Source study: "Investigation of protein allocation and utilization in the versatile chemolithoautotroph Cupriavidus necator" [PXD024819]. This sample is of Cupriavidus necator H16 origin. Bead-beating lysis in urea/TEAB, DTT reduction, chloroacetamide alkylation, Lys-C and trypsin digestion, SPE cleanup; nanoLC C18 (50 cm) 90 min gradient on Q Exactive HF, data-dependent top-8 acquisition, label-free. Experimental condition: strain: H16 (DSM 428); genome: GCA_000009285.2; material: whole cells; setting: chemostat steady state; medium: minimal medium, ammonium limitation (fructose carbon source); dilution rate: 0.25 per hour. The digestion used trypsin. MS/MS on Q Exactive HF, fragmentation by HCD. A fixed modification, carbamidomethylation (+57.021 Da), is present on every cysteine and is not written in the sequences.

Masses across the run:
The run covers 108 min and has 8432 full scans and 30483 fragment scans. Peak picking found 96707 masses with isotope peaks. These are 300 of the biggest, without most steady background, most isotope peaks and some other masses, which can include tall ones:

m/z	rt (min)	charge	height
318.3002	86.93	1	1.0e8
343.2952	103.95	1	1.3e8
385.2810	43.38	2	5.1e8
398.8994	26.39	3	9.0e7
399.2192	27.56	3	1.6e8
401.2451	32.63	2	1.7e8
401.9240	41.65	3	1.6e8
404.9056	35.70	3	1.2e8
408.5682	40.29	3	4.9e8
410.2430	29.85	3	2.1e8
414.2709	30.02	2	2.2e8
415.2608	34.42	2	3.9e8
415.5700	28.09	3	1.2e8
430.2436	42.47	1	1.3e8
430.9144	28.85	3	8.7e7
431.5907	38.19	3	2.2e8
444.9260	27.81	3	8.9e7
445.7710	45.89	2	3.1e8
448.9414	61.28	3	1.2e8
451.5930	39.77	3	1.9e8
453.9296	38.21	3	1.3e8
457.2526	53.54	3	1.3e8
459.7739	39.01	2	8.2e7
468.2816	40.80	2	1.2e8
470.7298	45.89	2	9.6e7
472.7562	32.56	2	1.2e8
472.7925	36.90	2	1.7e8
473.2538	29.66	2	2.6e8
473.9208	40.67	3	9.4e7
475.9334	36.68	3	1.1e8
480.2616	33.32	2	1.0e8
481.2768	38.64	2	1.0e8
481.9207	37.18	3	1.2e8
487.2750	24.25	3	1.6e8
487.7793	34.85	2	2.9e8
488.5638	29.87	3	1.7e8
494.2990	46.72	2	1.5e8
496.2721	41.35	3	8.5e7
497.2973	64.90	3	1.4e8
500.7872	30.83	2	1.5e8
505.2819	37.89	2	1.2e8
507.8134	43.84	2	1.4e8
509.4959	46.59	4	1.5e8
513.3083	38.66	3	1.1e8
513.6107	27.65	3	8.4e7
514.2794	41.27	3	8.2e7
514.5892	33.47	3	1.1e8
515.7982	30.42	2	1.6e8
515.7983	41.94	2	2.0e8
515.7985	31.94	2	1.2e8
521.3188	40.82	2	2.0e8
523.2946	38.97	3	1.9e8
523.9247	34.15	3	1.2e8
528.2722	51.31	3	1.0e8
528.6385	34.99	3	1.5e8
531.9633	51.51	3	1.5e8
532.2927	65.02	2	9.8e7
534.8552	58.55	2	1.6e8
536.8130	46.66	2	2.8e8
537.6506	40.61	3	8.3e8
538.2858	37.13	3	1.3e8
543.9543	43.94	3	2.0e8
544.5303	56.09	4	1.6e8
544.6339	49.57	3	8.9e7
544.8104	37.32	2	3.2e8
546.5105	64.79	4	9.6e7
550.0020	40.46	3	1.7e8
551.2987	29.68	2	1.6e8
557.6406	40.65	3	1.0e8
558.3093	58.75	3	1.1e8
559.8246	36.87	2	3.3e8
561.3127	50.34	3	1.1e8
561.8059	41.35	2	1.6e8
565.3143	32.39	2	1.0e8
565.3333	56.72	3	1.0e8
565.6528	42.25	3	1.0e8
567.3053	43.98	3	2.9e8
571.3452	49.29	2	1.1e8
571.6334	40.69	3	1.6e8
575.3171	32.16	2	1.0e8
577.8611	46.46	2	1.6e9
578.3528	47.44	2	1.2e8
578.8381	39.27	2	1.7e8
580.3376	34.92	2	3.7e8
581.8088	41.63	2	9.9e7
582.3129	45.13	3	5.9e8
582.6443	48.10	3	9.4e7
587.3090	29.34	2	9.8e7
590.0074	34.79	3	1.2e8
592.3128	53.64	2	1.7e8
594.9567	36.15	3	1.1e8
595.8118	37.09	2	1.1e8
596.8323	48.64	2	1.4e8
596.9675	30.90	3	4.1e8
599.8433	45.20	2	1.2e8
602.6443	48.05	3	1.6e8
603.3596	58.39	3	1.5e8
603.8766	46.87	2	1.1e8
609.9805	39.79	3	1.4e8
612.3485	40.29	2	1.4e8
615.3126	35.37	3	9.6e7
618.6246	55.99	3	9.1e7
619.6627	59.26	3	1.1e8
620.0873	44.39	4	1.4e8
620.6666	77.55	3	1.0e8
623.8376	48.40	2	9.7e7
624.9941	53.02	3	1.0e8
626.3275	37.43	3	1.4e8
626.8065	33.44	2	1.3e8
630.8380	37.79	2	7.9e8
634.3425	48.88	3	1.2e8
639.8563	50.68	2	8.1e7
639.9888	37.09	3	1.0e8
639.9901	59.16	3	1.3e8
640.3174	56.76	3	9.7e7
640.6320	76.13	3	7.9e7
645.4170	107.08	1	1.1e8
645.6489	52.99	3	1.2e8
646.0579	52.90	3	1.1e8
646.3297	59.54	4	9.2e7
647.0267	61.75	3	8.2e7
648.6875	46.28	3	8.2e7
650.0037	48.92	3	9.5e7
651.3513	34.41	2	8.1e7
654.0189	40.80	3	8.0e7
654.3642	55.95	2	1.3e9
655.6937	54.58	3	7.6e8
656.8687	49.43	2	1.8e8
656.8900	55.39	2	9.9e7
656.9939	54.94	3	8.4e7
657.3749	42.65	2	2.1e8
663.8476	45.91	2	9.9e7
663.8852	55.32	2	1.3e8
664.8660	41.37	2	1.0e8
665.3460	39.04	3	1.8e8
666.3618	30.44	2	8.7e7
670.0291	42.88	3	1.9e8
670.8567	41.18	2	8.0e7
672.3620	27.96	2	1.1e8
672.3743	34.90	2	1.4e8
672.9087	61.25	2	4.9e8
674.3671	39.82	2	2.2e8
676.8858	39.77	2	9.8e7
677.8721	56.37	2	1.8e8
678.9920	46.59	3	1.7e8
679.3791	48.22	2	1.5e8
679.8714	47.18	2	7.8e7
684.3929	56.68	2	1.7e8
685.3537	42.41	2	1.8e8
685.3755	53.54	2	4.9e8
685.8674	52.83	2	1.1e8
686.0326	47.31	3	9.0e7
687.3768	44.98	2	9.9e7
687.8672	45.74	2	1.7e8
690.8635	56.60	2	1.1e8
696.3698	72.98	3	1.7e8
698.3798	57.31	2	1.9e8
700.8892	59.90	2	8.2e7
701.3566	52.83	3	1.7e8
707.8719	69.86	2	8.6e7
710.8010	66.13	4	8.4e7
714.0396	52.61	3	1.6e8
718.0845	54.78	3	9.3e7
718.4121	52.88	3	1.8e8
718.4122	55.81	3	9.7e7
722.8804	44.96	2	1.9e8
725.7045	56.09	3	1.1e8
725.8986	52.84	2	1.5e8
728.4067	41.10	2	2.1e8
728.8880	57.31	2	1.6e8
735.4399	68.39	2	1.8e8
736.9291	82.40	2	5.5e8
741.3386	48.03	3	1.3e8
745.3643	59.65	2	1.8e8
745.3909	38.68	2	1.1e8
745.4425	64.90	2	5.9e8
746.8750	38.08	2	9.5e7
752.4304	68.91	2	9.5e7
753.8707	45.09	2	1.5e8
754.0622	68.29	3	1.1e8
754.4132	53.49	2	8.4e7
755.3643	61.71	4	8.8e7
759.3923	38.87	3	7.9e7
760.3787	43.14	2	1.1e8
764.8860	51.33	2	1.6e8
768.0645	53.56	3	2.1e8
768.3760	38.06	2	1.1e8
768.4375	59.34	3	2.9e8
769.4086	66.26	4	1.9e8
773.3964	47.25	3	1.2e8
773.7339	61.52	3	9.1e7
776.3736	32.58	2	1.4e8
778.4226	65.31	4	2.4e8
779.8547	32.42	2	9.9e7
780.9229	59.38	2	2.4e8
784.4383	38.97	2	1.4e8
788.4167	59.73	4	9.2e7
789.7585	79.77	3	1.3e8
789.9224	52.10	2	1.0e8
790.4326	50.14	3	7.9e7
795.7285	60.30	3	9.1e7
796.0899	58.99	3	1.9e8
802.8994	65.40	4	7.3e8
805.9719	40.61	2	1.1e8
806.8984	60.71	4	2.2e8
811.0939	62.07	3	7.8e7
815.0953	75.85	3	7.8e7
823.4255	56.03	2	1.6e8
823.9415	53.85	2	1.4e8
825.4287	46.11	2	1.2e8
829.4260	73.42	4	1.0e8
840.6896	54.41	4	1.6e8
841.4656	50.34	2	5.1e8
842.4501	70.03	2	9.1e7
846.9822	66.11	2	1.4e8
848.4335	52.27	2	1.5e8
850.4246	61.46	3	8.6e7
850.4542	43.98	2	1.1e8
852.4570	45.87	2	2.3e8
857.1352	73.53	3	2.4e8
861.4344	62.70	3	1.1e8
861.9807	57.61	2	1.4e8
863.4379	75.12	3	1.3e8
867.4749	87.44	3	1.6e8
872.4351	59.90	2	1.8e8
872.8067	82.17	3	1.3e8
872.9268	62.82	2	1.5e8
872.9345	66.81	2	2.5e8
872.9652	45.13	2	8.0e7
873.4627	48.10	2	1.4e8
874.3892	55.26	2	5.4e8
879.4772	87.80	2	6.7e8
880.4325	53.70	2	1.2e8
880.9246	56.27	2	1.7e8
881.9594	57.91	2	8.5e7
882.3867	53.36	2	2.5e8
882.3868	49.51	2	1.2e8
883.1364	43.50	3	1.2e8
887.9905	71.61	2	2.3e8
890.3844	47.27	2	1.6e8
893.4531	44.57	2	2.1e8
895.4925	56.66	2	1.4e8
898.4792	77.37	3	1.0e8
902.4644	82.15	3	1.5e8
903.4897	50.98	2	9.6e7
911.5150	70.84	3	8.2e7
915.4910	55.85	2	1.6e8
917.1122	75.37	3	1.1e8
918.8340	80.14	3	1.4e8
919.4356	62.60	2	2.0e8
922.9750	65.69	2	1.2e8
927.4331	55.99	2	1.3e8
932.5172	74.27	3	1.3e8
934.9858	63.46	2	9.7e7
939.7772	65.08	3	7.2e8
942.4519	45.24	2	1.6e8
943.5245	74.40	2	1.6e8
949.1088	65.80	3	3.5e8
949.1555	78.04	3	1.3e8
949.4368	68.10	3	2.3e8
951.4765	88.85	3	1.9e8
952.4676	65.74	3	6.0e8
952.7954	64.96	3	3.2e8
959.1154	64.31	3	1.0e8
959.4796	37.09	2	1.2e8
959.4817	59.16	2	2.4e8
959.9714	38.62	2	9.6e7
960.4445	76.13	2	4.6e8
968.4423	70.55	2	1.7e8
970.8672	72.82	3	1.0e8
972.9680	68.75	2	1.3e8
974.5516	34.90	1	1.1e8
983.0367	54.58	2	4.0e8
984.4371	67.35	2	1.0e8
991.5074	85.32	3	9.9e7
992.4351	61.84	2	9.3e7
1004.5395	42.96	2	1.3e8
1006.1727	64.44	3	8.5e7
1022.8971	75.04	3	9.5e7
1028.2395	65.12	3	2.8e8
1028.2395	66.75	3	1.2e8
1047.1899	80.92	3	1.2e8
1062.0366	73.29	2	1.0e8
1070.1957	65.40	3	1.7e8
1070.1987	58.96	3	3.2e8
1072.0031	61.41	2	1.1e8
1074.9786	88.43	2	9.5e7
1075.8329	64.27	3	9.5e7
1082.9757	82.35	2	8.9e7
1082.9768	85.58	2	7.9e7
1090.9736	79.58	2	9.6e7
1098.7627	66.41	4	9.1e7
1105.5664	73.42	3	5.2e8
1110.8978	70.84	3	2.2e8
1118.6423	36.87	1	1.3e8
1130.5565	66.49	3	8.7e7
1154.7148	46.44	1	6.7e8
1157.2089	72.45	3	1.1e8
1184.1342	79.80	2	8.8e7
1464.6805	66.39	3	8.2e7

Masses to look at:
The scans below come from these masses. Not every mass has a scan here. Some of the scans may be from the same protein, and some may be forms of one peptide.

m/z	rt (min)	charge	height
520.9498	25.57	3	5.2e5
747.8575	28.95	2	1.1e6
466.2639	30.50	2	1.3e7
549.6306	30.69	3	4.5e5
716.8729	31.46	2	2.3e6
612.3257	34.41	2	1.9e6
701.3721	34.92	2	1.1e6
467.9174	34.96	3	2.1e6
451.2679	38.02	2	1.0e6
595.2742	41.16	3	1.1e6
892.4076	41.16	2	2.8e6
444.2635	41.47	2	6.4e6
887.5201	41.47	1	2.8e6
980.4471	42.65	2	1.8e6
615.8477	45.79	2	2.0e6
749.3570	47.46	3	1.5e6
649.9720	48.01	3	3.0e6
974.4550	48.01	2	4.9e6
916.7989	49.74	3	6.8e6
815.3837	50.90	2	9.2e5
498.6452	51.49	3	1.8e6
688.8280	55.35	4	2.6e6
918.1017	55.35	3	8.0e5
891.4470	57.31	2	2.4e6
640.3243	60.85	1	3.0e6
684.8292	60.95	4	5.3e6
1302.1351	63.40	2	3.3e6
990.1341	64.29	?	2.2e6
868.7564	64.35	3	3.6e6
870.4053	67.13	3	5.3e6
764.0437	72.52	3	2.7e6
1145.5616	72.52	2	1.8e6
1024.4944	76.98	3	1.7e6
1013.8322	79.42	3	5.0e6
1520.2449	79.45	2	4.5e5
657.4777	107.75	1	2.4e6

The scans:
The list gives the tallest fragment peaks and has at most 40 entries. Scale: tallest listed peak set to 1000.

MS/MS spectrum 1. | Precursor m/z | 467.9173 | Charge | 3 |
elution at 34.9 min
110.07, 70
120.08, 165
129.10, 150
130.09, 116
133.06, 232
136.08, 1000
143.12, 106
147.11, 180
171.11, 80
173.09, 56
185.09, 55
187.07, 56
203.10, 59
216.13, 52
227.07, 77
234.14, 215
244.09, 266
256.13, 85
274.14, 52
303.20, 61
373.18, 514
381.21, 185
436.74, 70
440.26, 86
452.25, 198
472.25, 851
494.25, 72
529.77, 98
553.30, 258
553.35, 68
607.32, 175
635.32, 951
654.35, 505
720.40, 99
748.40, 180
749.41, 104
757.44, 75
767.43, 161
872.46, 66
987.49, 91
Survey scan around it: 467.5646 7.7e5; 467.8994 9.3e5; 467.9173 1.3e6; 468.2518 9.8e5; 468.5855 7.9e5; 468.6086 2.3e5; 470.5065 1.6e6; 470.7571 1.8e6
Candidates:
  RTDVYLTTAFSK (99%)
Peak labels:
136.08,imm. Y
635.32,b5+
472.25,b4+
373.18,b3+
654.35,y6+
553.30,y5+
234.14,y2+
452.25,y4+
381.21,y3+
147.11,y1+
748.40,b6+
607.32,a5+
120.08,imm. F
767.43,y7+
129.10,y1-H2O+
130.09,y1-NH3+
749.41,y7-H2O+
720.40,a6+
256.13,int(TTA-H2O)
203.10,int(TT)
173.09,int(TA)
185.09,int(TT-H2O)
216.13,y2-H2O+
274.14,int(TTA)

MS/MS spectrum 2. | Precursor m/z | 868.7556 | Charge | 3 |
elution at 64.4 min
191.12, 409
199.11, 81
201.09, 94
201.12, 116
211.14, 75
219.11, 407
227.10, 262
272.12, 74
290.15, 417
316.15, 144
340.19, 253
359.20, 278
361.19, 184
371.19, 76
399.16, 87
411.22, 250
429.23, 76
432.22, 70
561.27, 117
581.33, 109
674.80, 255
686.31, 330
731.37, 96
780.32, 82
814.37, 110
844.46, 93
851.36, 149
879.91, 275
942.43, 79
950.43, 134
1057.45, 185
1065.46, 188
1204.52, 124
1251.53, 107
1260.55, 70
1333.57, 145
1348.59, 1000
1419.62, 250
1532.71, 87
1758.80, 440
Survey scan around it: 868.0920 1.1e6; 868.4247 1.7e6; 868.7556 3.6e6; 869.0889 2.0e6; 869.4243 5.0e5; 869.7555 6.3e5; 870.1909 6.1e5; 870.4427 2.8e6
Candidates:
  SIDILAYGEPLVEFN(deam)QQPDDPSR (90%)
Peak labels:
686.31,y6+
359.20,y3+
340.19,int(EPL)
411.22,b4-H2O+
1057.45,y9+
1333.57,y11+
316.15,b3+
1204.52,y10+
201.12,b2+
814.37,y7+
942.43,y8+
429.23,b4+

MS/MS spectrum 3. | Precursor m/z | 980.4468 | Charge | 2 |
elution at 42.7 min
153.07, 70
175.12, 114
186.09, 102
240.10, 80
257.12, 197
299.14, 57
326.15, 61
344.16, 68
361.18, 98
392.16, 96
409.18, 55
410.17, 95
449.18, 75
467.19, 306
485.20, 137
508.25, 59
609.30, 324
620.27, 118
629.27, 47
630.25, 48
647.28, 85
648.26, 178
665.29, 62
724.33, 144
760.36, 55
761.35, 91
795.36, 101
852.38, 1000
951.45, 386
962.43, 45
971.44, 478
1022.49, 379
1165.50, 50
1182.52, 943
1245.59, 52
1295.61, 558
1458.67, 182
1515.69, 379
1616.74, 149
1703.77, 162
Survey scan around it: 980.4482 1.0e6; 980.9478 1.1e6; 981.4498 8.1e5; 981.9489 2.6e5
Candidates:
  QGASTGYICAVGADTFGER (99%)
Peak labels:
852.38,y8+
1182.52,y11+
1295.61,y12+
971.44,prec-H2O++
951.45,y9+
1515.69,y14+
1022.49,y10+
609.30,y5+
257.12,b3+
1458.67,y13+
648.26,b7-NH3+
1703.77,y16+
1616.74,y15+
724.33,y6+
485.20,b6-NH3+
175.12,y1+
186.09,b2+
795.36,y7+
361.18,y3+
761.35,b8-NH3+
647.28,b7-H2O+
240.10,b3-NH3+
344.16,b4+
665.29,b7+
326.15,b4-H2O+
508.25,y4+
760.36,b8-H2O+
1165.50,y11-NH3+

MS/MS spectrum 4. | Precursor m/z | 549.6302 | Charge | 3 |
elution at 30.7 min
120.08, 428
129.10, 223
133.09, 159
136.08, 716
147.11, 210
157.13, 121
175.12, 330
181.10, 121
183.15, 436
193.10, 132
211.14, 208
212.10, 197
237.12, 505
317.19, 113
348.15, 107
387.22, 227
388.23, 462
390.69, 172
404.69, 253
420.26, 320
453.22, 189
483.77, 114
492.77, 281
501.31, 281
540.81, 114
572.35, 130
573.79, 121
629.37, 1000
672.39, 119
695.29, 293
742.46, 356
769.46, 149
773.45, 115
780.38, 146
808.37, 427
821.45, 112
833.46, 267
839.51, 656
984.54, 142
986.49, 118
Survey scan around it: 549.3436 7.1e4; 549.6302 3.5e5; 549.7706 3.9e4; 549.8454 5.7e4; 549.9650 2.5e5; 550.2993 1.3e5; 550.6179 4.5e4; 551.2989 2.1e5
Candidates:
  YQHEHLPLGAIAAAR (99%)
Peak labels:
629.37,y7+
136.08,imm. Y
839.51,y9+
388.23,y4+
183.15,int(LP-CO)
808.37,b6+
742.46,y8+
175.12,y1+
420.26,y9++
695.29,b5+
501.31,y5+
404.69,b6++
211.14,int(LP)
453.22,b7++
780.38,a6+
572.35,y6+
573.79,b10++
317.19,y3+
348.15,b5++

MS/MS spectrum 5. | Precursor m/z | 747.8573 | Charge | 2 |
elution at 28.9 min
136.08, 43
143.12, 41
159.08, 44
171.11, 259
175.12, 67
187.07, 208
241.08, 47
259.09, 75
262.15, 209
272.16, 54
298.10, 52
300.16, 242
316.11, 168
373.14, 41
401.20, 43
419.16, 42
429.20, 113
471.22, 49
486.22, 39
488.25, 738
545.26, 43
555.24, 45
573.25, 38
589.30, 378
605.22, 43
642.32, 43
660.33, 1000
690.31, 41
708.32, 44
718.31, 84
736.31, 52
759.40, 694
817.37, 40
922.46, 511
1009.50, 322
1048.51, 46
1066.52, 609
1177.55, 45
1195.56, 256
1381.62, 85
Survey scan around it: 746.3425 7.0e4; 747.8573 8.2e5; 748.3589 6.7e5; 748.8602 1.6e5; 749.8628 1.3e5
Candidates:
  LGEEGSYVATPESR (99%)
Peak labels:
660.33,y6+
488.25,y4+
759.40,y7+
1066.52,y10+
922.46,y8+
589.30,y5+
1009.50,y9+
171.11,b2+
1195.56,y11+
300.16,b3+
262.15,y2+
187.07,int(GE)
316.11,int(GEE)
429.20,b4+
1381.62,y13+
718.31,b7-H2O+
259.09,int(EE)
175.12,y1+
272.16,a3+
736.31,b7+
298.10,int(GEE-H2O)
471.22,y4-NH3+
241.08,int(EE-H2O)
1048.51,y10-H2O+
555.24,b6-H2O+
1177.55,y11-H2O+
708.32,a7+
159.08,int(GE-CO)
136.08,imm. Y
401.20,a4+
642.32,y6-H2O+
373.14,int(GEEG)
143.12,a2+
817.37,b8-H2O+
486.22,b5+
573.25,b6+

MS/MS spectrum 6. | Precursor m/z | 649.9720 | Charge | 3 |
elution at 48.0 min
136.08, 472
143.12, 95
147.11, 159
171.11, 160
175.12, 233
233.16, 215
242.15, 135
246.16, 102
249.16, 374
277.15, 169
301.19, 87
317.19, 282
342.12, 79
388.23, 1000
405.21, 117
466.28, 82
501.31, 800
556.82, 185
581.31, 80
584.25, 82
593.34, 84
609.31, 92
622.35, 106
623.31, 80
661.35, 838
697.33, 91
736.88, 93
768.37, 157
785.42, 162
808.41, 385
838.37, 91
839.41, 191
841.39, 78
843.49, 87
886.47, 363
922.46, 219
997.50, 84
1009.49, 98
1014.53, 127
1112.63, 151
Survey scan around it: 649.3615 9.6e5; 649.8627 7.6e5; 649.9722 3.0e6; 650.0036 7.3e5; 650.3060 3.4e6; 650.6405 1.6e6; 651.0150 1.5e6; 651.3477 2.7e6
Candidates:
  YLQGFGGDTSNFCIAAAR (99%)
Peak labels:
388.23,y4+
661.35,y6+
501.31,y5+
136.08,imm. Y
808.41,y7+
249.16,a2+
317.19,y3+
175.12,y1+
922.46,y8+
277.15,b2+
242.15,int(LQ)
405.21,b3+
246.16,y2+
1009.49,y9+
609.31,b5+
838.37,b8+
581.31,a5+

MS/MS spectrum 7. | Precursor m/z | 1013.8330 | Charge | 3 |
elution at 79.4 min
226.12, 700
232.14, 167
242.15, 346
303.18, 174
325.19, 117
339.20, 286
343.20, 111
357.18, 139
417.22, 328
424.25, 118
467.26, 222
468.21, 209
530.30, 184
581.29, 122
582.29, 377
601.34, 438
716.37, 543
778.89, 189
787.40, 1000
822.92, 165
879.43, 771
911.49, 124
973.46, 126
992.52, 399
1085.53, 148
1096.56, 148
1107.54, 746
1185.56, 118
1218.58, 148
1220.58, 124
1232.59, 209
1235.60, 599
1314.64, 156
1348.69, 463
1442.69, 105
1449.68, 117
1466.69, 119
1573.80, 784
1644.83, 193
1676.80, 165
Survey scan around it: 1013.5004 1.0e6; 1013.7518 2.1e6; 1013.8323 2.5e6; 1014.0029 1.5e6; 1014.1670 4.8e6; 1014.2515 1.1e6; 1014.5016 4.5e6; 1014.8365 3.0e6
Candidates:
  LQTVLDDWNFYAPQLQDLYDALNAGR (99%)
Peak labels:
787.40,y14++
1573.80,y14+
879.43,y8+
1107.54,y10+
226.12,int(PQ)
1235.60,y11+
716.37,y7+
1348.69,y12+
601.34,y6+
992.52,y9+
582.29,int(PQLQD)
242.15,b2+
417.22,y4+
339.20,int(PQL)
467.26,int(PQLQ)
1232.59,b10+
1644.83,y15+
778.89,y14-NH3++
530.30,y5+
303.18,y3+
232.14,y2+
822.92,y15++
1085.53,b9+
1218.58,y11-NH3+
357.18,int(LQD)
1466.69,b12+
1185.56,y20++
424.25,b4-H2O+
1449.68,b12-NH3+
325.19,b3-H2O+
343.20,b3+

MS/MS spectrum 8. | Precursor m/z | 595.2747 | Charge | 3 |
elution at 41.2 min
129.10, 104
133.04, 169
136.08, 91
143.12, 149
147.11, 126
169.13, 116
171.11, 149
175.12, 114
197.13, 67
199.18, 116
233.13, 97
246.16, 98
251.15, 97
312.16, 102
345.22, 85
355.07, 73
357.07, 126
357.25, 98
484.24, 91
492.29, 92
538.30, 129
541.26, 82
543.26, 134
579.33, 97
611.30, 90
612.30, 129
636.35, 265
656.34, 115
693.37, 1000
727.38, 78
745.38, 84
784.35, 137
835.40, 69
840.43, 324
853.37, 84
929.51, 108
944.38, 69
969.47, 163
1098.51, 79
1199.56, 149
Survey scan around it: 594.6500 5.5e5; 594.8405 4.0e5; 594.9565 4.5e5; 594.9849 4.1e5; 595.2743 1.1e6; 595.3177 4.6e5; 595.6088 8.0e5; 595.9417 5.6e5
Candidates:
  PVDATGAGDCFGGSFVAR (99%)
Peak labels:
693.37,y7+
840.43,y8+
636.35,y6+
133.04,imm. C(cam)
171.11,int(VA)
143.12,int(VA-CO)
784.35,b9+
612.30,b7+
169.13,a2+
175.12,y1+
312.16,b3+
246.16,y2+
579.33,y5+
492.29,y4+
484.24,b5+
345.22,y3+
541.26,b6+
944.38,b10+
197.13,b2+

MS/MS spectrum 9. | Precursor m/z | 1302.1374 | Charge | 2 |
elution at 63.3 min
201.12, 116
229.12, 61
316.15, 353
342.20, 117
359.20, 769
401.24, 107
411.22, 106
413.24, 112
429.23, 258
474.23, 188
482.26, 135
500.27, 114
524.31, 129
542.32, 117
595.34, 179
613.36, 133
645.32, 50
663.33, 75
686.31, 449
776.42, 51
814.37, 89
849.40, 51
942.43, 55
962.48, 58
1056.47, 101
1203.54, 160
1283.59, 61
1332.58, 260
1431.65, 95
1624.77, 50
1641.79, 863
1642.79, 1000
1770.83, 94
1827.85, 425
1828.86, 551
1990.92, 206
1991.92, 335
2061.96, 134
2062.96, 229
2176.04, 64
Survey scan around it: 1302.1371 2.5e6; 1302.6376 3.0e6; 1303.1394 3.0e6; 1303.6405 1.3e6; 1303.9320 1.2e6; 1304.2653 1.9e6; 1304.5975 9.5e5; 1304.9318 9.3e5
Against scan 2, the neutral mass is about 0.98 Da lighter. Recurring here: scan 2's b2+, b3+, b4+, y3+, y6+, y7+ and y8+. Moved by the same mass: that scan's y9+ to 1056.47, y10+ to 1203.54, y11+ to 1332.58.
Candidates:
  SIDILAYGEPLVEFNQQPDDPSR (99%)
Peak labels:
1642.79,y14+ isotope
1641.79,y14+
359.20,y3+
1828.86,y16+ isotope
686.31,y6+
1827.85,y16+
316.15,b3+
1991.92,y17+ isotope
1332.58,y11+
429.23,b4+
2062.96,y18+ isotope
1990.92,y17+
474.23,y4+
595.34,b6-H2O+
1203.54,y10+
2061.96,y18+
613.36,b6+
524.31,b5-H2O+
542.32,b5+
342.20,int(IDI)
201.12,b2+
413.24,int(DILA)
401.24,a4+
411.22,b4-H2O+
1056.47,y9+
1431.65,y12+
1770.83,y15+
814.37,y7+
229.12,int(ID)
962.48,b9+
942.43,y8+
776.42,b7+
1624.77,y14-NH3+

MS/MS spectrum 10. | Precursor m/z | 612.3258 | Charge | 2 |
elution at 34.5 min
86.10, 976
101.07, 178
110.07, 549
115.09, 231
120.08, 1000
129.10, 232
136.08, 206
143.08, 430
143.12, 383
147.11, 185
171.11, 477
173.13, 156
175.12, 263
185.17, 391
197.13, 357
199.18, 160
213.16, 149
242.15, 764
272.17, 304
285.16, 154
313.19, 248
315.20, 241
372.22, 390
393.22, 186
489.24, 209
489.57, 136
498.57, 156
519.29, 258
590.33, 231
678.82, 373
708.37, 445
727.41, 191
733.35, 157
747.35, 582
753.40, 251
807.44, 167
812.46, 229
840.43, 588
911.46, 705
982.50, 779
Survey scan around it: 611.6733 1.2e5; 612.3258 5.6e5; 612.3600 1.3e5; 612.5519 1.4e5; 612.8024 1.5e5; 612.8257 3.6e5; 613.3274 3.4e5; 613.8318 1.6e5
Candidates:
  AAVAASYAFGPAK (99%)
Peak labels:
120.08,imm. F
982.50,y10+
242.15,b3+
911.46,y9+
840.43,y8+
171.11,int(AV)
143.08,b2+
372.22,y4+
143.12,int(AV-CO)
519.29,y5+
753.40,y7+
313.19,b4+
315.20,y3+
129.10,y1-H2O+
590.33,y6+
115.09,a2+
136.08,imm. Y
147.11,y1+

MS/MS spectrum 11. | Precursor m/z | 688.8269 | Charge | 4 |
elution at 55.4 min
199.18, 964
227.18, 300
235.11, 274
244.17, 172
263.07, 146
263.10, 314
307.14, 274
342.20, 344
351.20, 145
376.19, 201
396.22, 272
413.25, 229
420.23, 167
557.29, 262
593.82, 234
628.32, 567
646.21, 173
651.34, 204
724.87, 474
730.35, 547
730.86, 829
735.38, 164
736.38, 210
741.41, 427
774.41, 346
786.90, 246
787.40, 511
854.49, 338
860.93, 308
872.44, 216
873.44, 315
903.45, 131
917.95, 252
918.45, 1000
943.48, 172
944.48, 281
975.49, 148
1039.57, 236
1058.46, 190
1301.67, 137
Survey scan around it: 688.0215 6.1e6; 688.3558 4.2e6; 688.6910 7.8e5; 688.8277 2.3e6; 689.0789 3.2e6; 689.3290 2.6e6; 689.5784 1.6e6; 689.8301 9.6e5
Candidates:
  KVGQPDCGTDM(ox)VFDFGQLIAHICK (99%)
Peak labels:
628.32,y5+
724.87,y12++
741.41,y6+
774.41,y13++
854.49,y7+
307.14,y2+
557.29,y4+
1039.57,y9+
593.82,y10++
413.25,b4+
651.34,y11++
1058.46,b10+
646.21,int(PDCGTD)
420.23,y3+
1301.67,y11+
Likely co-fragmented peptide: LIDFLGEESLAHFEGVQR, charge 3, m/z 687.35; its peaks: b2+ 227.18, b3+ 342.20, y6+ 735.38, y7+ 872.44, y8+ 943.48

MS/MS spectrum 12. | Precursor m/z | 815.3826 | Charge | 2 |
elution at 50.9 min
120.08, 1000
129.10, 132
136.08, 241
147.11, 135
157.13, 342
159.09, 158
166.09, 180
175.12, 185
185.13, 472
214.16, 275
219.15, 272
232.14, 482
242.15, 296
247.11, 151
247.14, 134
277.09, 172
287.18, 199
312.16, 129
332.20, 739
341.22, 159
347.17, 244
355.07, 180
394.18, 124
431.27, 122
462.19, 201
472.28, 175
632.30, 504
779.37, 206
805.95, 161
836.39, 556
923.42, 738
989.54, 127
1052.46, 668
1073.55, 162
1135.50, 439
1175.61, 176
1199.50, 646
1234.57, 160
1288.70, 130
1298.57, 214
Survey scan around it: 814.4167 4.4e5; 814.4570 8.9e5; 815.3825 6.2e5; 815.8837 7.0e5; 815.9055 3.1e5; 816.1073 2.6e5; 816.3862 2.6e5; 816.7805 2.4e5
Candidates:
  ALFVM(ox)ESGFGLDDGR (99%)
Peak labels:
120.08,imm. F
332.20,b3+
923.42,y9+
1052.46,y10+
1199.50,y11+
836.39,y8+
632.30,y6+
232.14,y2+
185.13,b2+
1135.50,y11-CH4SO+
157.13,a2+
219.15,int(FV-CO)
347.17,y3+
1298.57,y12+
779.37,y7+
462.19,y4+
175.12,y1+
277.09,int(M(ox)E)
1234.57,y12-CH4SO+
247.11,int(VM(ox))
247.14,int(FV)
394.18,int(FVM(ox))
431.27,b4+

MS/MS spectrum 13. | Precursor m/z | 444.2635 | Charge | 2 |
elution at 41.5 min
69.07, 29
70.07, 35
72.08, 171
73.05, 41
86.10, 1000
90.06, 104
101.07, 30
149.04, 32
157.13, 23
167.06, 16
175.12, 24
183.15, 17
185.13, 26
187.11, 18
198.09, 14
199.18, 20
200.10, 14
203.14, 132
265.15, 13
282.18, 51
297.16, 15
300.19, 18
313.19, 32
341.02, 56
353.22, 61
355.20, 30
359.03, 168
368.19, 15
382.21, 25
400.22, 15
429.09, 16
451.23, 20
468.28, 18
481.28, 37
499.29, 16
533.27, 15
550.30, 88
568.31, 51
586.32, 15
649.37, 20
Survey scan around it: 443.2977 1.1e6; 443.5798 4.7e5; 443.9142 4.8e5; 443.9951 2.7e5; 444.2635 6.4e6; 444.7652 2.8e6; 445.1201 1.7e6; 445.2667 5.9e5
Candidates:
  LAQSVSVIA (99%)
Peak labels:
86.10,imm. L/I
72.08,imm. V
203.14,y2+
90.06,y1+
282.18,int(SVI-H2O)
568.31,b6-H2O+
481.28,b5-H2O+
313.19,b3+
101.07,imm. Q
185.13,b2+
382.21,b4-H2O+
157.13,a2+
300.19,int(SVI)
187.11,int(SV)
499.29,b5+
586.32,b6+
400.22,b4+
200.10,int(AQ)

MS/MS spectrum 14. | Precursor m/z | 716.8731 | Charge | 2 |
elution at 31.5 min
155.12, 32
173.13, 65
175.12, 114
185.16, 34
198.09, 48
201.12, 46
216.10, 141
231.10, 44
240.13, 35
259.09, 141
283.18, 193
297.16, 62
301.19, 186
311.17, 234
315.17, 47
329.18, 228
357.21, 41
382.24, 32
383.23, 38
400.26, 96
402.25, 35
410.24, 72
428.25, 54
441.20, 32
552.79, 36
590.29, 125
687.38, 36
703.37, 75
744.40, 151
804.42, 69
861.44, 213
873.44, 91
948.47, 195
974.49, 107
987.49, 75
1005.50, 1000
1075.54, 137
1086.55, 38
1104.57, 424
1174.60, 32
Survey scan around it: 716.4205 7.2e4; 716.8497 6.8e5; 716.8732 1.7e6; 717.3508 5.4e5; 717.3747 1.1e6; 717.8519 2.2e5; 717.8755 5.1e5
Candidates:
  AGSIVGSGTISNVDR (99%)
Peak labels:
1005.50,y10+
1104.57,y11+
311.17,b4-H2O+
329.18,b4+
861.44,y8+
948.47,y9+
301.19,a4+
216.10,b3+
590.29,y5+
175.12,y1+
400.26,a5+
987.49,y10-H2O+
703.37,y6+
410.24,b5-H2O+
804.42,y7+
173.13,int(SI-CO)
297.16,int(ISN-H2O)
428.25,b5+
198.09,b3-H2O+
315.17,int(ISN)
201.12,int(SI)
357.21,int(GSIV)
1086.55,y11-H2O+
552.79,y11++
Likely co-fragmented peptide: EEVTTEGGLDVAGR, charge 2, m/z 716.85; its peaks: b2+ 259.09, y4+ 402.25, y7+ 687.38, y8+ 744.40, y9+ 873.44, y10+ 974.49, y11+ 1075.54, y12+ 1174.60

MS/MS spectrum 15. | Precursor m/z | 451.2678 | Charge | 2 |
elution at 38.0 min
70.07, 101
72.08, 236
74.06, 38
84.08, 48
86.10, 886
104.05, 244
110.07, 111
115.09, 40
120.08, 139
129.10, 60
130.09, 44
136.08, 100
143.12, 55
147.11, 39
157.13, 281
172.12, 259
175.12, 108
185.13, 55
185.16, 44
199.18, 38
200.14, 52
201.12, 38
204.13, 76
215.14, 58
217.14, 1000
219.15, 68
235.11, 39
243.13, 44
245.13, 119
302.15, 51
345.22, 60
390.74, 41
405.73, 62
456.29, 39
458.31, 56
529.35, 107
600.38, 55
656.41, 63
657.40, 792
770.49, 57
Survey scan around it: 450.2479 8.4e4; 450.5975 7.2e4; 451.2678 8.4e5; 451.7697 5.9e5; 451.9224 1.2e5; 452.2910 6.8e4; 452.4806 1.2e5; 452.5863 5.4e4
Candidates:
  MIGAAIGIR (99%)
Peak labels:
217.14,a2+
86.10,imm. L/I
657.40,y7+
157.13,int(AI-CO)
104.05,imm. M
245.13,b2+
175.12,y1+
529.35,y5+
345.22,y3+
770.49,y8+
458.31,y4+
185.13,int(AI)
600.38,y6+
302.15,b3+

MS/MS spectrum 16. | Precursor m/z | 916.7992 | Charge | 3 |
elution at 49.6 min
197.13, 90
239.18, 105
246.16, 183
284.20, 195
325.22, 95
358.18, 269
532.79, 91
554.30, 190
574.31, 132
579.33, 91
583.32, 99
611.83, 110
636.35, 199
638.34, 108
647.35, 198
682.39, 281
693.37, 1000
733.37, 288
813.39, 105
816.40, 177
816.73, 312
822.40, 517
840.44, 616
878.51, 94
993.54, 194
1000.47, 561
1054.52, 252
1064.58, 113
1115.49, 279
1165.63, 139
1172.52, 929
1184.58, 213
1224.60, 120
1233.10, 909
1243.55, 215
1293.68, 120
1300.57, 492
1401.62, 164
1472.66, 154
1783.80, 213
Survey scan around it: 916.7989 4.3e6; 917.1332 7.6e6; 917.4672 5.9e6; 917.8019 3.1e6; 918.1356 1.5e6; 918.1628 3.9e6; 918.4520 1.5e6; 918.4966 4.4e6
Compared with scan 8, the neutral mass is about 964.57 Da heavier. The peaks in common include that scan's y2+, y5+, y6+, y7+ and y8+.
Candidates:
  ALVPPYPVKPVDATGAGDCFGGSFVAR (99%)
Peak labels:
693.37,y7+
1172.52,y11+
1233.10,y24++
840.44,y8+
1000.47,y9+
822.40,y24+++
1300.57,y13+
682.39,int(PPYPVK)
1115.49,y10+
358.18,int(PPY)
1054.52,y21++
1243.55,y12+
1184.58,y23++
1783.80,y18+
636.35,y6+
284.20,b3+
554.30,int(PPYPV)
246.16,y2+
1401.62,y14+
1472.66,y15+
1224.60,y24-NH3++
325.22,int(PVK)
579.33,y5+
197.13,int(VP)

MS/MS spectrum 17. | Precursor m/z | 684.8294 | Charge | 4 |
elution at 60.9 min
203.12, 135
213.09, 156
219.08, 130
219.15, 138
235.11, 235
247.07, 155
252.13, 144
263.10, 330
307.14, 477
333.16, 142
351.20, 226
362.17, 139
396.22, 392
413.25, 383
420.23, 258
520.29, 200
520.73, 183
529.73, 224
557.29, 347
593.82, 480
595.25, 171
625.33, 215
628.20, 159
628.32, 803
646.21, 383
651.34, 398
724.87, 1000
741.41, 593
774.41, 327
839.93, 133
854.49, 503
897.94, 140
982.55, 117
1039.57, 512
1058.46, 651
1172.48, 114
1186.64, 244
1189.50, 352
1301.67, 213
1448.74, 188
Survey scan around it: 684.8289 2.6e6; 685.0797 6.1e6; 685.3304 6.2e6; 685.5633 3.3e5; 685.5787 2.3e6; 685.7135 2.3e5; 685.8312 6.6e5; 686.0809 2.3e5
Relative to scan 11, the neutral mass is about 15.99 Da lighter. The peaks in common include that scan's y6+, y7+, y9+, y10++, y11+, y11++, y12++ and y13++.
Candidates:
  KVGQPDCGTDMVFDFGQLIAHICK (99%)
Peak labels:
724.87,y12++
628.32,y5+
1058.46,b10+
741.41,y6+
1039.57,y9+
854.49,y7+
593.82,y10++
307.14,y2+
651.34,y11++
646.21,int(PDCGTD)
413.25,b4+
1189.50,b11+
557.29,y4+
263.10,int(FD)
774.41,y13++
420.23,y3+
1186.64,y10+
235.11,int(FD-CO)
529.73,b10++
625.33,b6+
1301.67,y11+
520.29,y9++
1448.74,y12+
520.73,b10-H2O++
595.25,b11++
213.09,int(PD)
247.07,int(DM)
333.16,int(FGQ)
362.17,int(VFD)
839.93,y14++
219.08,int(DM-CO)
982.55,y8+

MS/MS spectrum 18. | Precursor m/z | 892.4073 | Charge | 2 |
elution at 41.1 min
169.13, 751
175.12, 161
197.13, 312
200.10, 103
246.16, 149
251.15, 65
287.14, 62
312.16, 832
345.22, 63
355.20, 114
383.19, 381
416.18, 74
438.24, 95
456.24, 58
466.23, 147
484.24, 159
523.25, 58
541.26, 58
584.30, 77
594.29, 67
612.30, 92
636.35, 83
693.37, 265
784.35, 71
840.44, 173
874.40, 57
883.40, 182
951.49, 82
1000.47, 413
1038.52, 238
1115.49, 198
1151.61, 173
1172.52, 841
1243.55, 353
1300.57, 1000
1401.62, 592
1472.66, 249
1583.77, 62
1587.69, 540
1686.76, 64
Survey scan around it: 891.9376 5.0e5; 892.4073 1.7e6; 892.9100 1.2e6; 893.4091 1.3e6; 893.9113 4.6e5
Same neutral mass as scan 8, at another charge and at about the same time. Shared peaks include that scan's b7+, b9+, y1+, y2+, y3+, y6+, y7+ and y8+.
Candidates:
  PVDATGAGDCFGGSFVAR (99%)
Peak labels:
1300.57,y13+
1172.52,y11+
312.16,b3+
169.13,a2+
1401.62,y14+
1587.69,y16+
1000.47,y9+
383.19,b4+
1243.55,y12+
197.13,b2+
693.37,y7+
1472.66,y15+
1115.49,y10+
883.40,prec-H2O++
840.44,y8+
175.12,y1+
484.24,b5+
246.16,y2+
466.23,b5-H2O+
355.20,a4+
612.30,b7+
636.35,y6+
584.30,a7+
784.35,b9+
594.29,b7-H2O+
1686.76,y17+
345.22,y3+
287.14,int(TGAG)
541.26,b6+
456.24,a5+
523.25,b6-H2O+

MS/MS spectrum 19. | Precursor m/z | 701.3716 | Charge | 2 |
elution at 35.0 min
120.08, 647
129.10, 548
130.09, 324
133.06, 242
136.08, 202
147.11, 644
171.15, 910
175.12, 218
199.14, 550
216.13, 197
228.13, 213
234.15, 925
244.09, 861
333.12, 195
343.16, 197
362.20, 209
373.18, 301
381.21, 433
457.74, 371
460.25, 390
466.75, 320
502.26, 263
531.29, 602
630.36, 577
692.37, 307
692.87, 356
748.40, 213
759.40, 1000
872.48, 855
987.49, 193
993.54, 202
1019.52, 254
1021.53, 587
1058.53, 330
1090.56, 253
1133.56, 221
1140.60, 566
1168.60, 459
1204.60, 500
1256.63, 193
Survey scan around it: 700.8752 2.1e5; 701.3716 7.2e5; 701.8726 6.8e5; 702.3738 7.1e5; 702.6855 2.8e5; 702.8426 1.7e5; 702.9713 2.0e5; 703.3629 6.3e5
Same neutral mass as scan 1, at another charge and at about the same time. Recurring here: scan 1's b3+, b6+, y1+, y2+ and y3+.
Candidates:
  RTDVYLTTAFSK (90%)
Peak labels:
234.15,y2+
120.08,imm. F
147.11,y1+
1021.53,b9+
1140.60,a10+
129.10,y1-H2O+
1168.60,b10+
381.21,y3+
692.87,prec-NH3++
130.09,y1-NH3+
466.75,b8-H2O++
692.37,prec-H2O++
373.18,b3+
502.26,b9-H2O++
748.40,b6+
993.54,a9+
136.08,imm. Y
216.13,y2-H2O+
Likely co-fragmented peptide: VVANM(ox)LEVAGVER, charge 2, m/z 701.87; its peaks: y1+ 175.12, b2+ 199.14, y4+ 460.25, y5+ 531.29, y6+ 630.36, y7+ 759.40, y8+ 872.48, y9+ 1019.52, y10+ 1133.56, y11+ 1204.60

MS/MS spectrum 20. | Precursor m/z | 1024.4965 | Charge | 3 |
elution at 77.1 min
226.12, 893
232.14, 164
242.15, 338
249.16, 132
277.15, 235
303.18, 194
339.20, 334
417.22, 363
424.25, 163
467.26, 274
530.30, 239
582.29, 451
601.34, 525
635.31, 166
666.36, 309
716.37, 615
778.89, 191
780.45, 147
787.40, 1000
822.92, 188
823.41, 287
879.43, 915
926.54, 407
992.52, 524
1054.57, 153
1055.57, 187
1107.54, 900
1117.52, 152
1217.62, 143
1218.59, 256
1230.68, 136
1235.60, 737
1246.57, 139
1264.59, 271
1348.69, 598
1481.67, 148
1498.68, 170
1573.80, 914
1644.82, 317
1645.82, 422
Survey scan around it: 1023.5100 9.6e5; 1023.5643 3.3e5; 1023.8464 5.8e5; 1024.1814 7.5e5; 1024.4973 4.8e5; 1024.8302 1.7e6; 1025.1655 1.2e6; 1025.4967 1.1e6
Relative to scan 7, the neutral mass is about 31.99 Da heavier. Recurring here: that scan's y9+, y10+, y11+, y12+, y14+, y14++, y15+ and y15++. Moved by the same mass: that scan's b9+ to 1117.52, b10+ to 1264.59, b12+ to 1498.68.
Candidates:
  LQTVLDDW(diox)NFYAPQLQDLYDALNAGR (80%)
Peak labels:
787.40,y14++
879.43,y8+
1573.80,y14+
1107.54,y10+
226.12,int(PQ)
1235.60,y11+
716.37,y7+
1348.69,y12+
601.34,y6+
992.52,y9+
582.29,int(PQLQD)
1645.82,y15+ isotope
417.22,y4+
242.15,b2+
339.20,int(PQL)
1644.82,y15+
823.41,y15++ isotope
467.26,int(PQLQ)
1264.59,b10+
530.30,y5+
277.15,int(LY)
303.18,y3+
778.89,y14-NH3++
822.92,y15++
1498.68,b12+
232.14,y2+
424.25,b4-H2O+
1117.52,b9+
1481.67,b12-NH3+
1246.57,b10-H2O+
249.16,int(LY-CO)

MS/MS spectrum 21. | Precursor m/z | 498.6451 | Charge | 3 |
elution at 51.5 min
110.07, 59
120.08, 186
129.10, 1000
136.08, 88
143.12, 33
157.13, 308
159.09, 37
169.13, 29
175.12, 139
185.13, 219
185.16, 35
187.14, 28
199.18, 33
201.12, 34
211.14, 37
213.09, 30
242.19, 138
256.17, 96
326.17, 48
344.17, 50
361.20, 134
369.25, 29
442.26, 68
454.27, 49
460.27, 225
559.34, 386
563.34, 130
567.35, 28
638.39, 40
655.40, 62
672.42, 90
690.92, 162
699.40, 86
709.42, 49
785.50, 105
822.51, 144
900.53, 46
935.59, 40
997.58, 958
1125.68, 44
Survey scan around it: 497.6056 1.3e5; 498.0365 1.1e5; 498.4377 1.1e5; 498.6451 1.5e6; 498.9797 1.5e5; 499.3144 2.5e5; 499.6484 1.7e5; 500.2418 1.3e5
Candidates:
  IAALKPDLIVVWR (99%)
Peak labels:
997.58,y8+
559.34,y4+
157.13,a2+
460.27,y3+
185.13,b2+
690.92,y12++
822.51,b8+
175.12,y1+
242.19,int(LK)
361.20,y2+
563.34,y9++
785.50,y6+
256.17,b3+
672.42,y5+
655.40,y11++
344.17,y2-NH3+
454.27,int(LKPD)
709.42,b7+
326.17,int(PDL)
900.53,y7+
1125.68,y9+
935.59,b9+
159.09,imm. W
213.09,int(PD)
369.25,b4+

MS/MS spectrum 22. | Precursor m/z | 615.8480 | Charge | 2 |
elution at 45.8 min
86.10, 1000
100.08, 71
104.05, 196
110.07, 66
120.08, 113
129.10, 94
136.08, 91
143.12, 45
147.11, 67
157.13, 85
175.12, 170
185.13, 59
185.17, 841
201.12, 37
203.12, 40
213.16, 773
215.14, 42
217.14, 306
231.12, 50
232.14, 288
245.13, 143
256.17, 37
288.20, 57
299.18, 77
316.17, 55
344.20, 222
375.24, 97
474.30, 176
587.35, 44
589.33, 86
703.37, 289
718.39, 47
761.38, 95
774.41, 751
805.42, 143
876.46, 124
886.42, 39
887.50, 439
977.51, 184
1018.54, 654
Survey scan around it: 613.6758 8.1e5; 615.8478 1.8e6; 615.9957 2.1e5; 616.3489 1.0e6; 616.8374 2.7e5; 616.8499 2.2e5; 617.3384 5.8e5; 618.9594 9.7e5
Candidates:
  LVMLANDVSLR (99%)
Peak labels:
86.10,imm. L/I
185.17,a2+
213.16,b2+
774.41,y7+
1018.54,y9+
887.50,y8+
217.14,int(ML-CO)
703.37,y6+
344.20,b3+
104.05,imm. M
474.30,y4+
175.12,y1+
245.13,int(ML)
375.24,y3+
589.33,y5+
157.13,int(LA-CO)
185.13,int(LA)
288.20,y2+
316.17,int(MLA)
231.12,int(VM)
203.12,int(VM-CO)
201.12,int(SL)

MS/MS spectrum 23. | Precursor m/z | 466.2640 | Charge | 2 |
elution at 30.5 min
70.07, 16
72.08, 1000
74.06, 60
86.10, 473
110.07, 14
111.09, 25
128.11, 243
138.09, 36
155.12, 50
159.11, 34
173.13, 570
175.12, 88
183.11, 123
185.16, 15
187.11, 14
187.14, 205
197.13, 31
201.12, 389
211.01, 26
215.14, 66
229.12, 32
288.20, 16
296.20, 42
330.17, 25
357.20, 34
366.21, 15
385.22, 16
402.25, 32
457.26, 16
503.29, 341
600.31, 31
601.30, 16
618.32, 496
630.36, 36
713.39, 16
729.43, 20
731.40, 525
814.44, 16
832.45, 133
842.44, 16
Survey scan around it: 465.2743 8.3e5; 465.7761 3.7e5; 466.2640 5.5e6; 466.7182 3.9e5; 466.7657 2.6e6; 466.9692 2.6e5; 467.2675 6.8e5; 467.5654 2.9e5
Candidates:
  VTLDTNLR (99%)
Peak labels:
72.08,imm. V
173.13,a2+
731.40,y6+
618.32,y5+
86.10,imm. L/I
201.12,b2+
503.29,y4+
187.14,int(TL-CO)
832.45,y7+
183.11,b2-H2O+
175.12,y1+
215.14,int(TL)
74.06,imm. T
296.20,b3-H2O+
357.20,y6-H2O++
402.25,y3+
229.12,int(LD)
197.13,int(TL-H2O)
600.31,y5-H2O+
330.17,int(TLD)
288.20,y2+
457.26,prec-H2O++
713.39,y6-H2O+
814.44,y7-H2O+
385.22,y3-NH3+
366.21,y6++

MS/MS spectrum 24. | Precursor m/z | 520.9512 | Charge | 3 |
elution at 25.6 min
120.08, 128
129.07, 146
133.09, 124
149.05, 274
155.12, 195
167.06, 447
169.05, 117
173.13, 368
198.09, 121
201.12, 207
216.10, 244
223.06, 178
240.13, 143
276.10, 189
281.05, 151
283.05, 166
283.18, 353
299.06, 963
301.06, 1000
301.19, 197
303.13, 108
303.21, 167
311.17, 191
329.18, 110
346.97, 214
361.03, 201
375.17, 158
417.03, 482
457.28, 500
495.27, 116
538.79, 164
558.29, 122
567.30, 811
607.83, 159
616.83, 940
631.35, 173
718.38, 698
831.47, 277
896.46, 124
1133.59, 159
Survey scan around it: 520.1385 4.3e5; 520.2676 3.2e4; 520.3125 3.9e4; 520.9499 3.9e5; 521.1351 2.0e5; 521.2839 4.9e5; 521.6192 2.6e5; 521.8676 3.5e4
Relative to scan 14, this peptide measures about 128.10 Da heavier. Recurring here: that scan's b3+ and b4+. Moved by the same mass, divided by the ion's charge: scan 14's y1+ to 303.21 (y2+ here), y5+ to 718.38 (y6+ here), y6+ to 831.47 (y7+ here), y10+ to 1133.59 (y11+ here), y11++ to 616.83 (y12++ here).
Candidates:
  AGSIVGSGTISNVDRK (99%)
Peak labels:
616.83,y12++
567.30,y11++
718.38,y6+
831.47,y7+
216.10,b3+
301.19,a4+
311.17,b4-H2O+
631.35,y5+
303.21,y2+
538.79,y10++
1133.59,y11+
607.83,y12-H2O++
129.07,b2+
558.29,y11-H2O++
198.09,b3-H2O+
495.27,y9++
329.18,b4+
303.13,int(GSGT)

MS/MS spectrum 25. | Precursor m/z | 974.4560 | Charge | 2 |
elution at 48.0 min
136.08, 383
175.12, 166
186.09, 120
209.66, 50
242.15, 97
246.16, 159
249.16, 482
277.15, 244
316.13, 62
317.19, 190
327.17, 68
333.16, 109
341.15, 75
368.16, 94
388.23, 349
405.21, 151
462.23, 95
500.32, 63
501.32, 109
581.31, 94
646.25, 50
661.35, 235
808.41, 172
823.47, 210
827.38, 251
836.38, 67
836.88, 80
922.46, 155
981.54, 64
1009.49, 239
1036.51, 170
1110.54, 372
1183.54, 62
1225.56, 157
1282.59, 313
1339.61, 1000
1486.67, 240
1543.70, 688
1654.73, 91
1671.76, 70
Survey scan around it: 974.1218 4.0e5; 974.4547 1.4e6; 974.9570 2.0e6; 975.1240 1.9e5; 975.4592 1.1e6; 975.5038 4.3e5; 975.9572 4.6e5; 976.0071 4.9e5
The same neutral mass as scan 6, in a different charge state and at about the same time. Shared peaks include scan 6's y2+, y3+, y4+, y5+, y6+, y7+, y8+ and y9+.
Candidates:
  YLQGFGGDTSNFCIAAAR (99%)
Peak labels:
1339.61,y13+
1543.70,y15+
249.16,a2+
136.08,imm. Y
1110.54,y10+
388.23,y4+
1282.59,y12+
827.38,y16-H2O++
277.15,b2+
1486.67,y14+
1009.49,y9+
661.35,y6+
317.19,y3+
808.41,y7+
175.12,y1+
246.16,y2+
1225.56,y11+
922.46,y8+
405.21,b3+
186.09,int(QG)
333.16,int(QGF)
501.32,y5+
242.15,int(LQ)
462.23,b4+
1654.73,y16-NH3+
836.88,y16++ isotope
1671.76,y16+
836.38,y16++

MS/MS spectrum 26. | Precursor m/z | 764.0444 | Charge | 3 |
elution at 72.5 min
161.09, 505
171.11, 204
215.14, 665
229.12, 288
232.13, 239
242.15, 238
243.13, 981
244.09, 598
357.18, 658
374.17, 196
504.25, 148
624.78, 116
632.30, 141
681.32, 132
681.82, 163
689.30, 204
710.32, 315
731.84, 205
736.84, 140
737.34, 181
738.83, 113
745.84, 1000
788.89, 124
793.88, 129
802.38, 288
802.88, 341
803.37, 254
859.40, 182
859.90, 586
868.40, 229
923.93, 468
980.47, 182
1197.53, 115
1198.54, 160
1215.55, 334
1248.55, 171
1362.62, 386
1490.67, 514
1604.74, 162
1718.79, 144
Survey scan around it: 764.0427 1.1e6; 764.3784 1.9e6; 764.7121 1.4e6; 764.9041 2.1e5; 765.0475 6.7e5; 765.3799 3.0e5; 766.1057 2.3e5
Candidates:
  IEMFDAQGHSVFGAIDQLVAAA (99%)
Peak labels:
745.84,b14++
243.13,b2+
215.14,a2+
357.18,int(IDQ)
244.09,int(DQ)
859.90,b16++
1490.67,b14+
161.09,y2+
923.93,b17++
1362.62,b12+
802.88,b15++ isotope
1215.55,b11+
710.32,b13++
802.38,b15++
229.12,int(ID)
232.13,y3+
242.15,int(QL)
171.11,int(VA)
689.30,b6-H2O+
374.17,b3+
980.47,b18++
737.34,b14-H2O++ isotope
681.82,b12++
1198.54,b11-H2O+ isotope
1718.79,b16+
736.84,b14-H2O++
1197.53,b11-H2O+

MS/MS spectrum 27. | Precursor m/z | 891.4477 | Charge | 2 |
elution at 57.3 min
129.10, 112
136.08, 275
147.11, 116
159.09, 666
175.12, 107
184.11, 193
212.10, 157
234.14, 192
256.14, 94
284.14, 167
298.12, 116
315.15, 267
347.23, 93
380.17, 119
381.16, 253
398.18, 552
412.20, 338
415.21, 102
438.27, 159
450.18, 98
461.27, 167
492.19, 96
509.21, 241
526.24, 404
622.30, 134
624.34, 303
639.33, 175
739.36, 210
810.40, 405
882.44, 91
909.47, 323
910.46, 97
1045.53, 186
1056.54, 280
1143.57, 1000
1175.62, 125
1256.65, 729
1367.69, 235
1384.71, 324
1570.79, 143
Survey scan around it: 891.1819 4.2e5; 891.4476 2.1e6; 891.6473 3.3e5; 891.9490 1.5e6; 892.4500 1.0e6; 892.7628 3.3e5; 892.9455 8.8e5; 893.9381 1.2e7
Candidates:
  NPWQISFVADYNLSK (99%)
Peak labels:
1143.57,y10+
1256.65,y11+
159.09,imm. W
398.18,b3+
810.40,y7+
526.24,b4+
412.20,int(PWQ)
1384.71,y12+
909.47,y8+
624.34,y5+
1056.54,y9+
136.08,imm. Y
315.15,int(WQ)
381.16,b3-NH3+
509.21,b4-NH3+
1367.69,y12-NH3+
739.36,y6+
184.11,a2+
234.14,y2+
639.33,b5+
284.14,int(PW)
461.27,y4+
212.10,b2+
1570.79,y13+
622.30,b5-NH3+
380.17,b3-H2O+
147.11,y1+
129.10,y1-H2O+
256.14,int(PW-CO)
347.23,y3+
882.44,prec-H2O++

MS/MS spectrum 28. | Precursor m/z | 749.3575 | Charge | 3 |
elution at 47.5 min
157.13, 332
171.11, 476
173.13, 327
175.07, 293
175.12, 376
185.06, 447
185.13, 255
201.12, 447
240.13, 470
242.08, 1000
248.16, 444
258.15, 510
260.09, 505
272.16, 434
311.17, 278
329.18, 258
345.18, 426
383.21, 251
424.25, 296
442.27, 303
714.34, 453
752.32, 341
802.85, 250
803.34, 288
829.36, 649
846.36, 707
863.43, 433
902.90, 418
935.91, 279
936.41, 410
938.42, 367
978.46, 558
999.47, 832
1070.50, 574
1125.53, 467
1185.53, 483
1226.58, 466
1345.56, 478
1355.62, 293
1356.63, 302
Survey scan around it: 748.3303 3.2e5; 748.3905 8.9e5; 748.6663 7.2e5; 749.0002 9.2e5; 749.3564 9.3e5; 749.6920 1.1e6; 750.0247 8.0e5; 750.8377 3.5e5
Candidates:
  GISLAISTSACDAGLDAMEHAR (99%)
Peak labels:
999.47,y9+
846.36,y16++
829.36,y7+
1070.50,y10+
258.15,b3+
1185.53,y11+
1345.56,y12+
171.11,b2+
240.13,b3-H2O+
714.34,y6+
201.12,int(IS)
272.16,int(SLA)
902.90,y17++
175.12,y1+
938.42,y18++
752.32,y14++
157.13,int(LA-CO)
173.13,int(IS-CO)
442.27,b5+
424.25,b5-H2O+
803.34,y15++ isotope
185.13,int(LA)
383.21,y3+
802.85,y15++

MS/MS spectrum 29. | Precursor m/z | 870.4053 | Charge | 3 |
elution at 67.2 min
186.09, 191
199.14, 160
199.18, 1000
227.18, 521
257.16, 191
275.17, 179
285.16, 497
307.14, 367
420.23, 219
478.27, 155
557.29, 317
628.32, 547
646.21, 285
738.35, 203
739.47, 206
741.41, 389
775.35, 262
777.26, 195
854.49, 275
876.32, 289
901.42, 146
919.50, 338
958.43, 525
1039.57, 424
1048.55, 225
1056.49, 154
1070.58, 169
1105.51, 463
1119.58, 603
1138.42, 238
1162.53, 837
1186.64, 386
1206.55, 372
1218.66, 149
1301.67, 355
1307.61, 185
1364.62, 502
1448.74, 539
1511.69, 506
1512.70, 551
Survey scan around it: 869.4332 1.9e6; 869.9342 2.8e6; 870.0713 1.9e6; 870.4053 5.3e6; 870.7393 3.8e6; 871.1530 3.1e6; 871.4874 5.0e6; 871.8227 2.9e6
Candidates:
  VGQPDCGTDMVFDFGQLIAHICK isolated at M+1 (99%)
Peak labels:
199.18,int(LI-CO)
1162.53,y20++
628.32,y5+
1448.74,y12+
227.18,int(LI)
285.16,b3+
1039.57,y9+
741.41,y6+
1186.64,y10+
307.14,y2+
1301.67,y11+
557.29,y4+
646.21,int(PDCGTD)
854.49,y7+
775.35,y20+++
420.23,y3+
186.09,int(GQ)
257.16,a3+
1056.49,y18++

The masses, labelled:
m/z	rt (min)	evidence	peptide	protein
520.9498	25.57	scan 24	AGSIVGSGTISNVDRK	mhpD2
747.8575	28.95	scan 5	LGEEGSYVATPESR	kdgK
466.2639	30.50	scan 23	VTLDTNLR	kdgK
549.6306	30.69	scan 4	YQHEHLPLGAIAAAR	kdgK
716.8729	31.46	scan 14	AGSIVGSGTISNVDR	mhpD2
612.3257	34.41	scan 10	AAVAASYAFGPAK	Porin (Q0K6L3)
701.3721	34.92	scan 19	RTDVYLTTAFSK	Porin (Q0K6L3)
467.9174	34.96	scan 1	RTDVYLTTAFSK	Porin (Q0K6L3)
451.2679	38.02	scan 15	MIGAAIGIR	Porin (Q0K6L3)
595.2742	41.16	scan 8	PVDATGAGDCFGGSFVAR	kdgK
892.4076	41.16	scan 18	PVDATGAGDCFGGSFVAR	kdgK
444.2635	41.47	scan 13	LAQSVSVIA	kdgK
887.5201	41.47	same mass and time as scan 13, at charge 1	LAQSVSVIA	kdgK
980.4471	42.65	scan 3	QGASTGYICAVGADTFGER	kdgK
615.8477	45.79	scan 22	LVMLANDVSLR	mhpD2
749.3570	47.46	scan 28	GISLAISTSACDAGLDAMEHAR	kdgK
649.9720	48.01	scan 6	YLQGFGGDTSNFCIAAAR	kdgK
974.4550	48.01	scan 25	YLQGFGGDTSNFCIAAAR	kdgK
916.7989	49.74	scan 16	ALVPPYPVKPVDATGAGDCFGGSFVAR	kdgK
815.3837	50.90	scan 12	ALFVM(ox)ESGFGLDDGR	Porin (Q0K6L3)
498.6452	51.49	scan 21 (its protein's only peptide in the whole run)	IAALKPDLIVVWR	btuF (rests on one peptide)
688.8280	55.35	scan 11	KVGQPDCGTDM(ox)VFDFGQLIAHICK	mhpD2
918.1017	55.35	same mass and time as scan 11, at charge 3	KVGQPDCGTDM(ox)VFDFGQLIAHICK	mhpD2
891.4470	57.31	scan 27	NPWQISFVADYNLSK	Porin (Q0K6L3)
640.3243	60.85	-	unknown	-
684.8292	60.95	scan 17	KVGQPDCGTDMVFDFGQLIAHICK	mhpD2
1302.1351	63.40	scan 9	SIDILAYGEPLVEFNQQPDDPSR	kdgK
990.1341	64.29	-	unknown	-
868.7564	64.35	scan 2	SIDILAYGEPLVEFN(deam)QQPDDPSR	kdgK
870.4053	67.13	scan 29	VGQPDCGTDMVFDFGQLIAHICK isolated at M+1	mhpD2
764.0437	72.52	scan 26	IEMFDAQGHSVFGAIDQLVAAA	mhpD2
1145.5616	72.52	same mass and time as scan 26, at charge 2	IEMFDAQGHSVFGAIDQLVAAA	mhpD2
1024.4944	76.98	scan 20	LQTVLDDW(diox)NFYAPQLQDLYDALNAGR (uncertain)	mhpD2, if the peptide is right
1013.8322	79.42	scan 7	LQTVLDDWNFYAPQLQDLYDALNAGR	mhpD2
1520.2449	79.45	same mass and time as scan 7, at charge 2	LQTVLDDWNFYAPQLQDLYDALNAGR	mhpD2
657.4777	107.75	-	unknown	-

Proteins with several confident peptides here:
- Scans 1, 10, 12, 15, 19 and 27: 5 peptides of Porin (H16_A3284, Q0K6L3). These scans cover residues 86-100, 239-251, 316-342 and 368-376 of its 379 residues.
- Scans 2, 3, 4, 5, 6, 8, 9, 13, 16, 18, 23, 25 and 28: 10 peptides of 2-Keto-3-deoxygluconate kinase (kdgK, Q0K1X2). These scans cover residues 2-61, 110-124, 130-151, 157-164, 222-262 and 303-311 of its 311 residues.
- Scans 7, 11, 14, 17, 22, 24, 26 and 29: 7 peptides of 2-Oxopent-4-enoate hydratase (mhpD2, Q0KFC6). These scans cover residues 35-60, 165-175, 228-251, 257-272 and 305-326 of its 326 residues. Scan 20 may belong here too.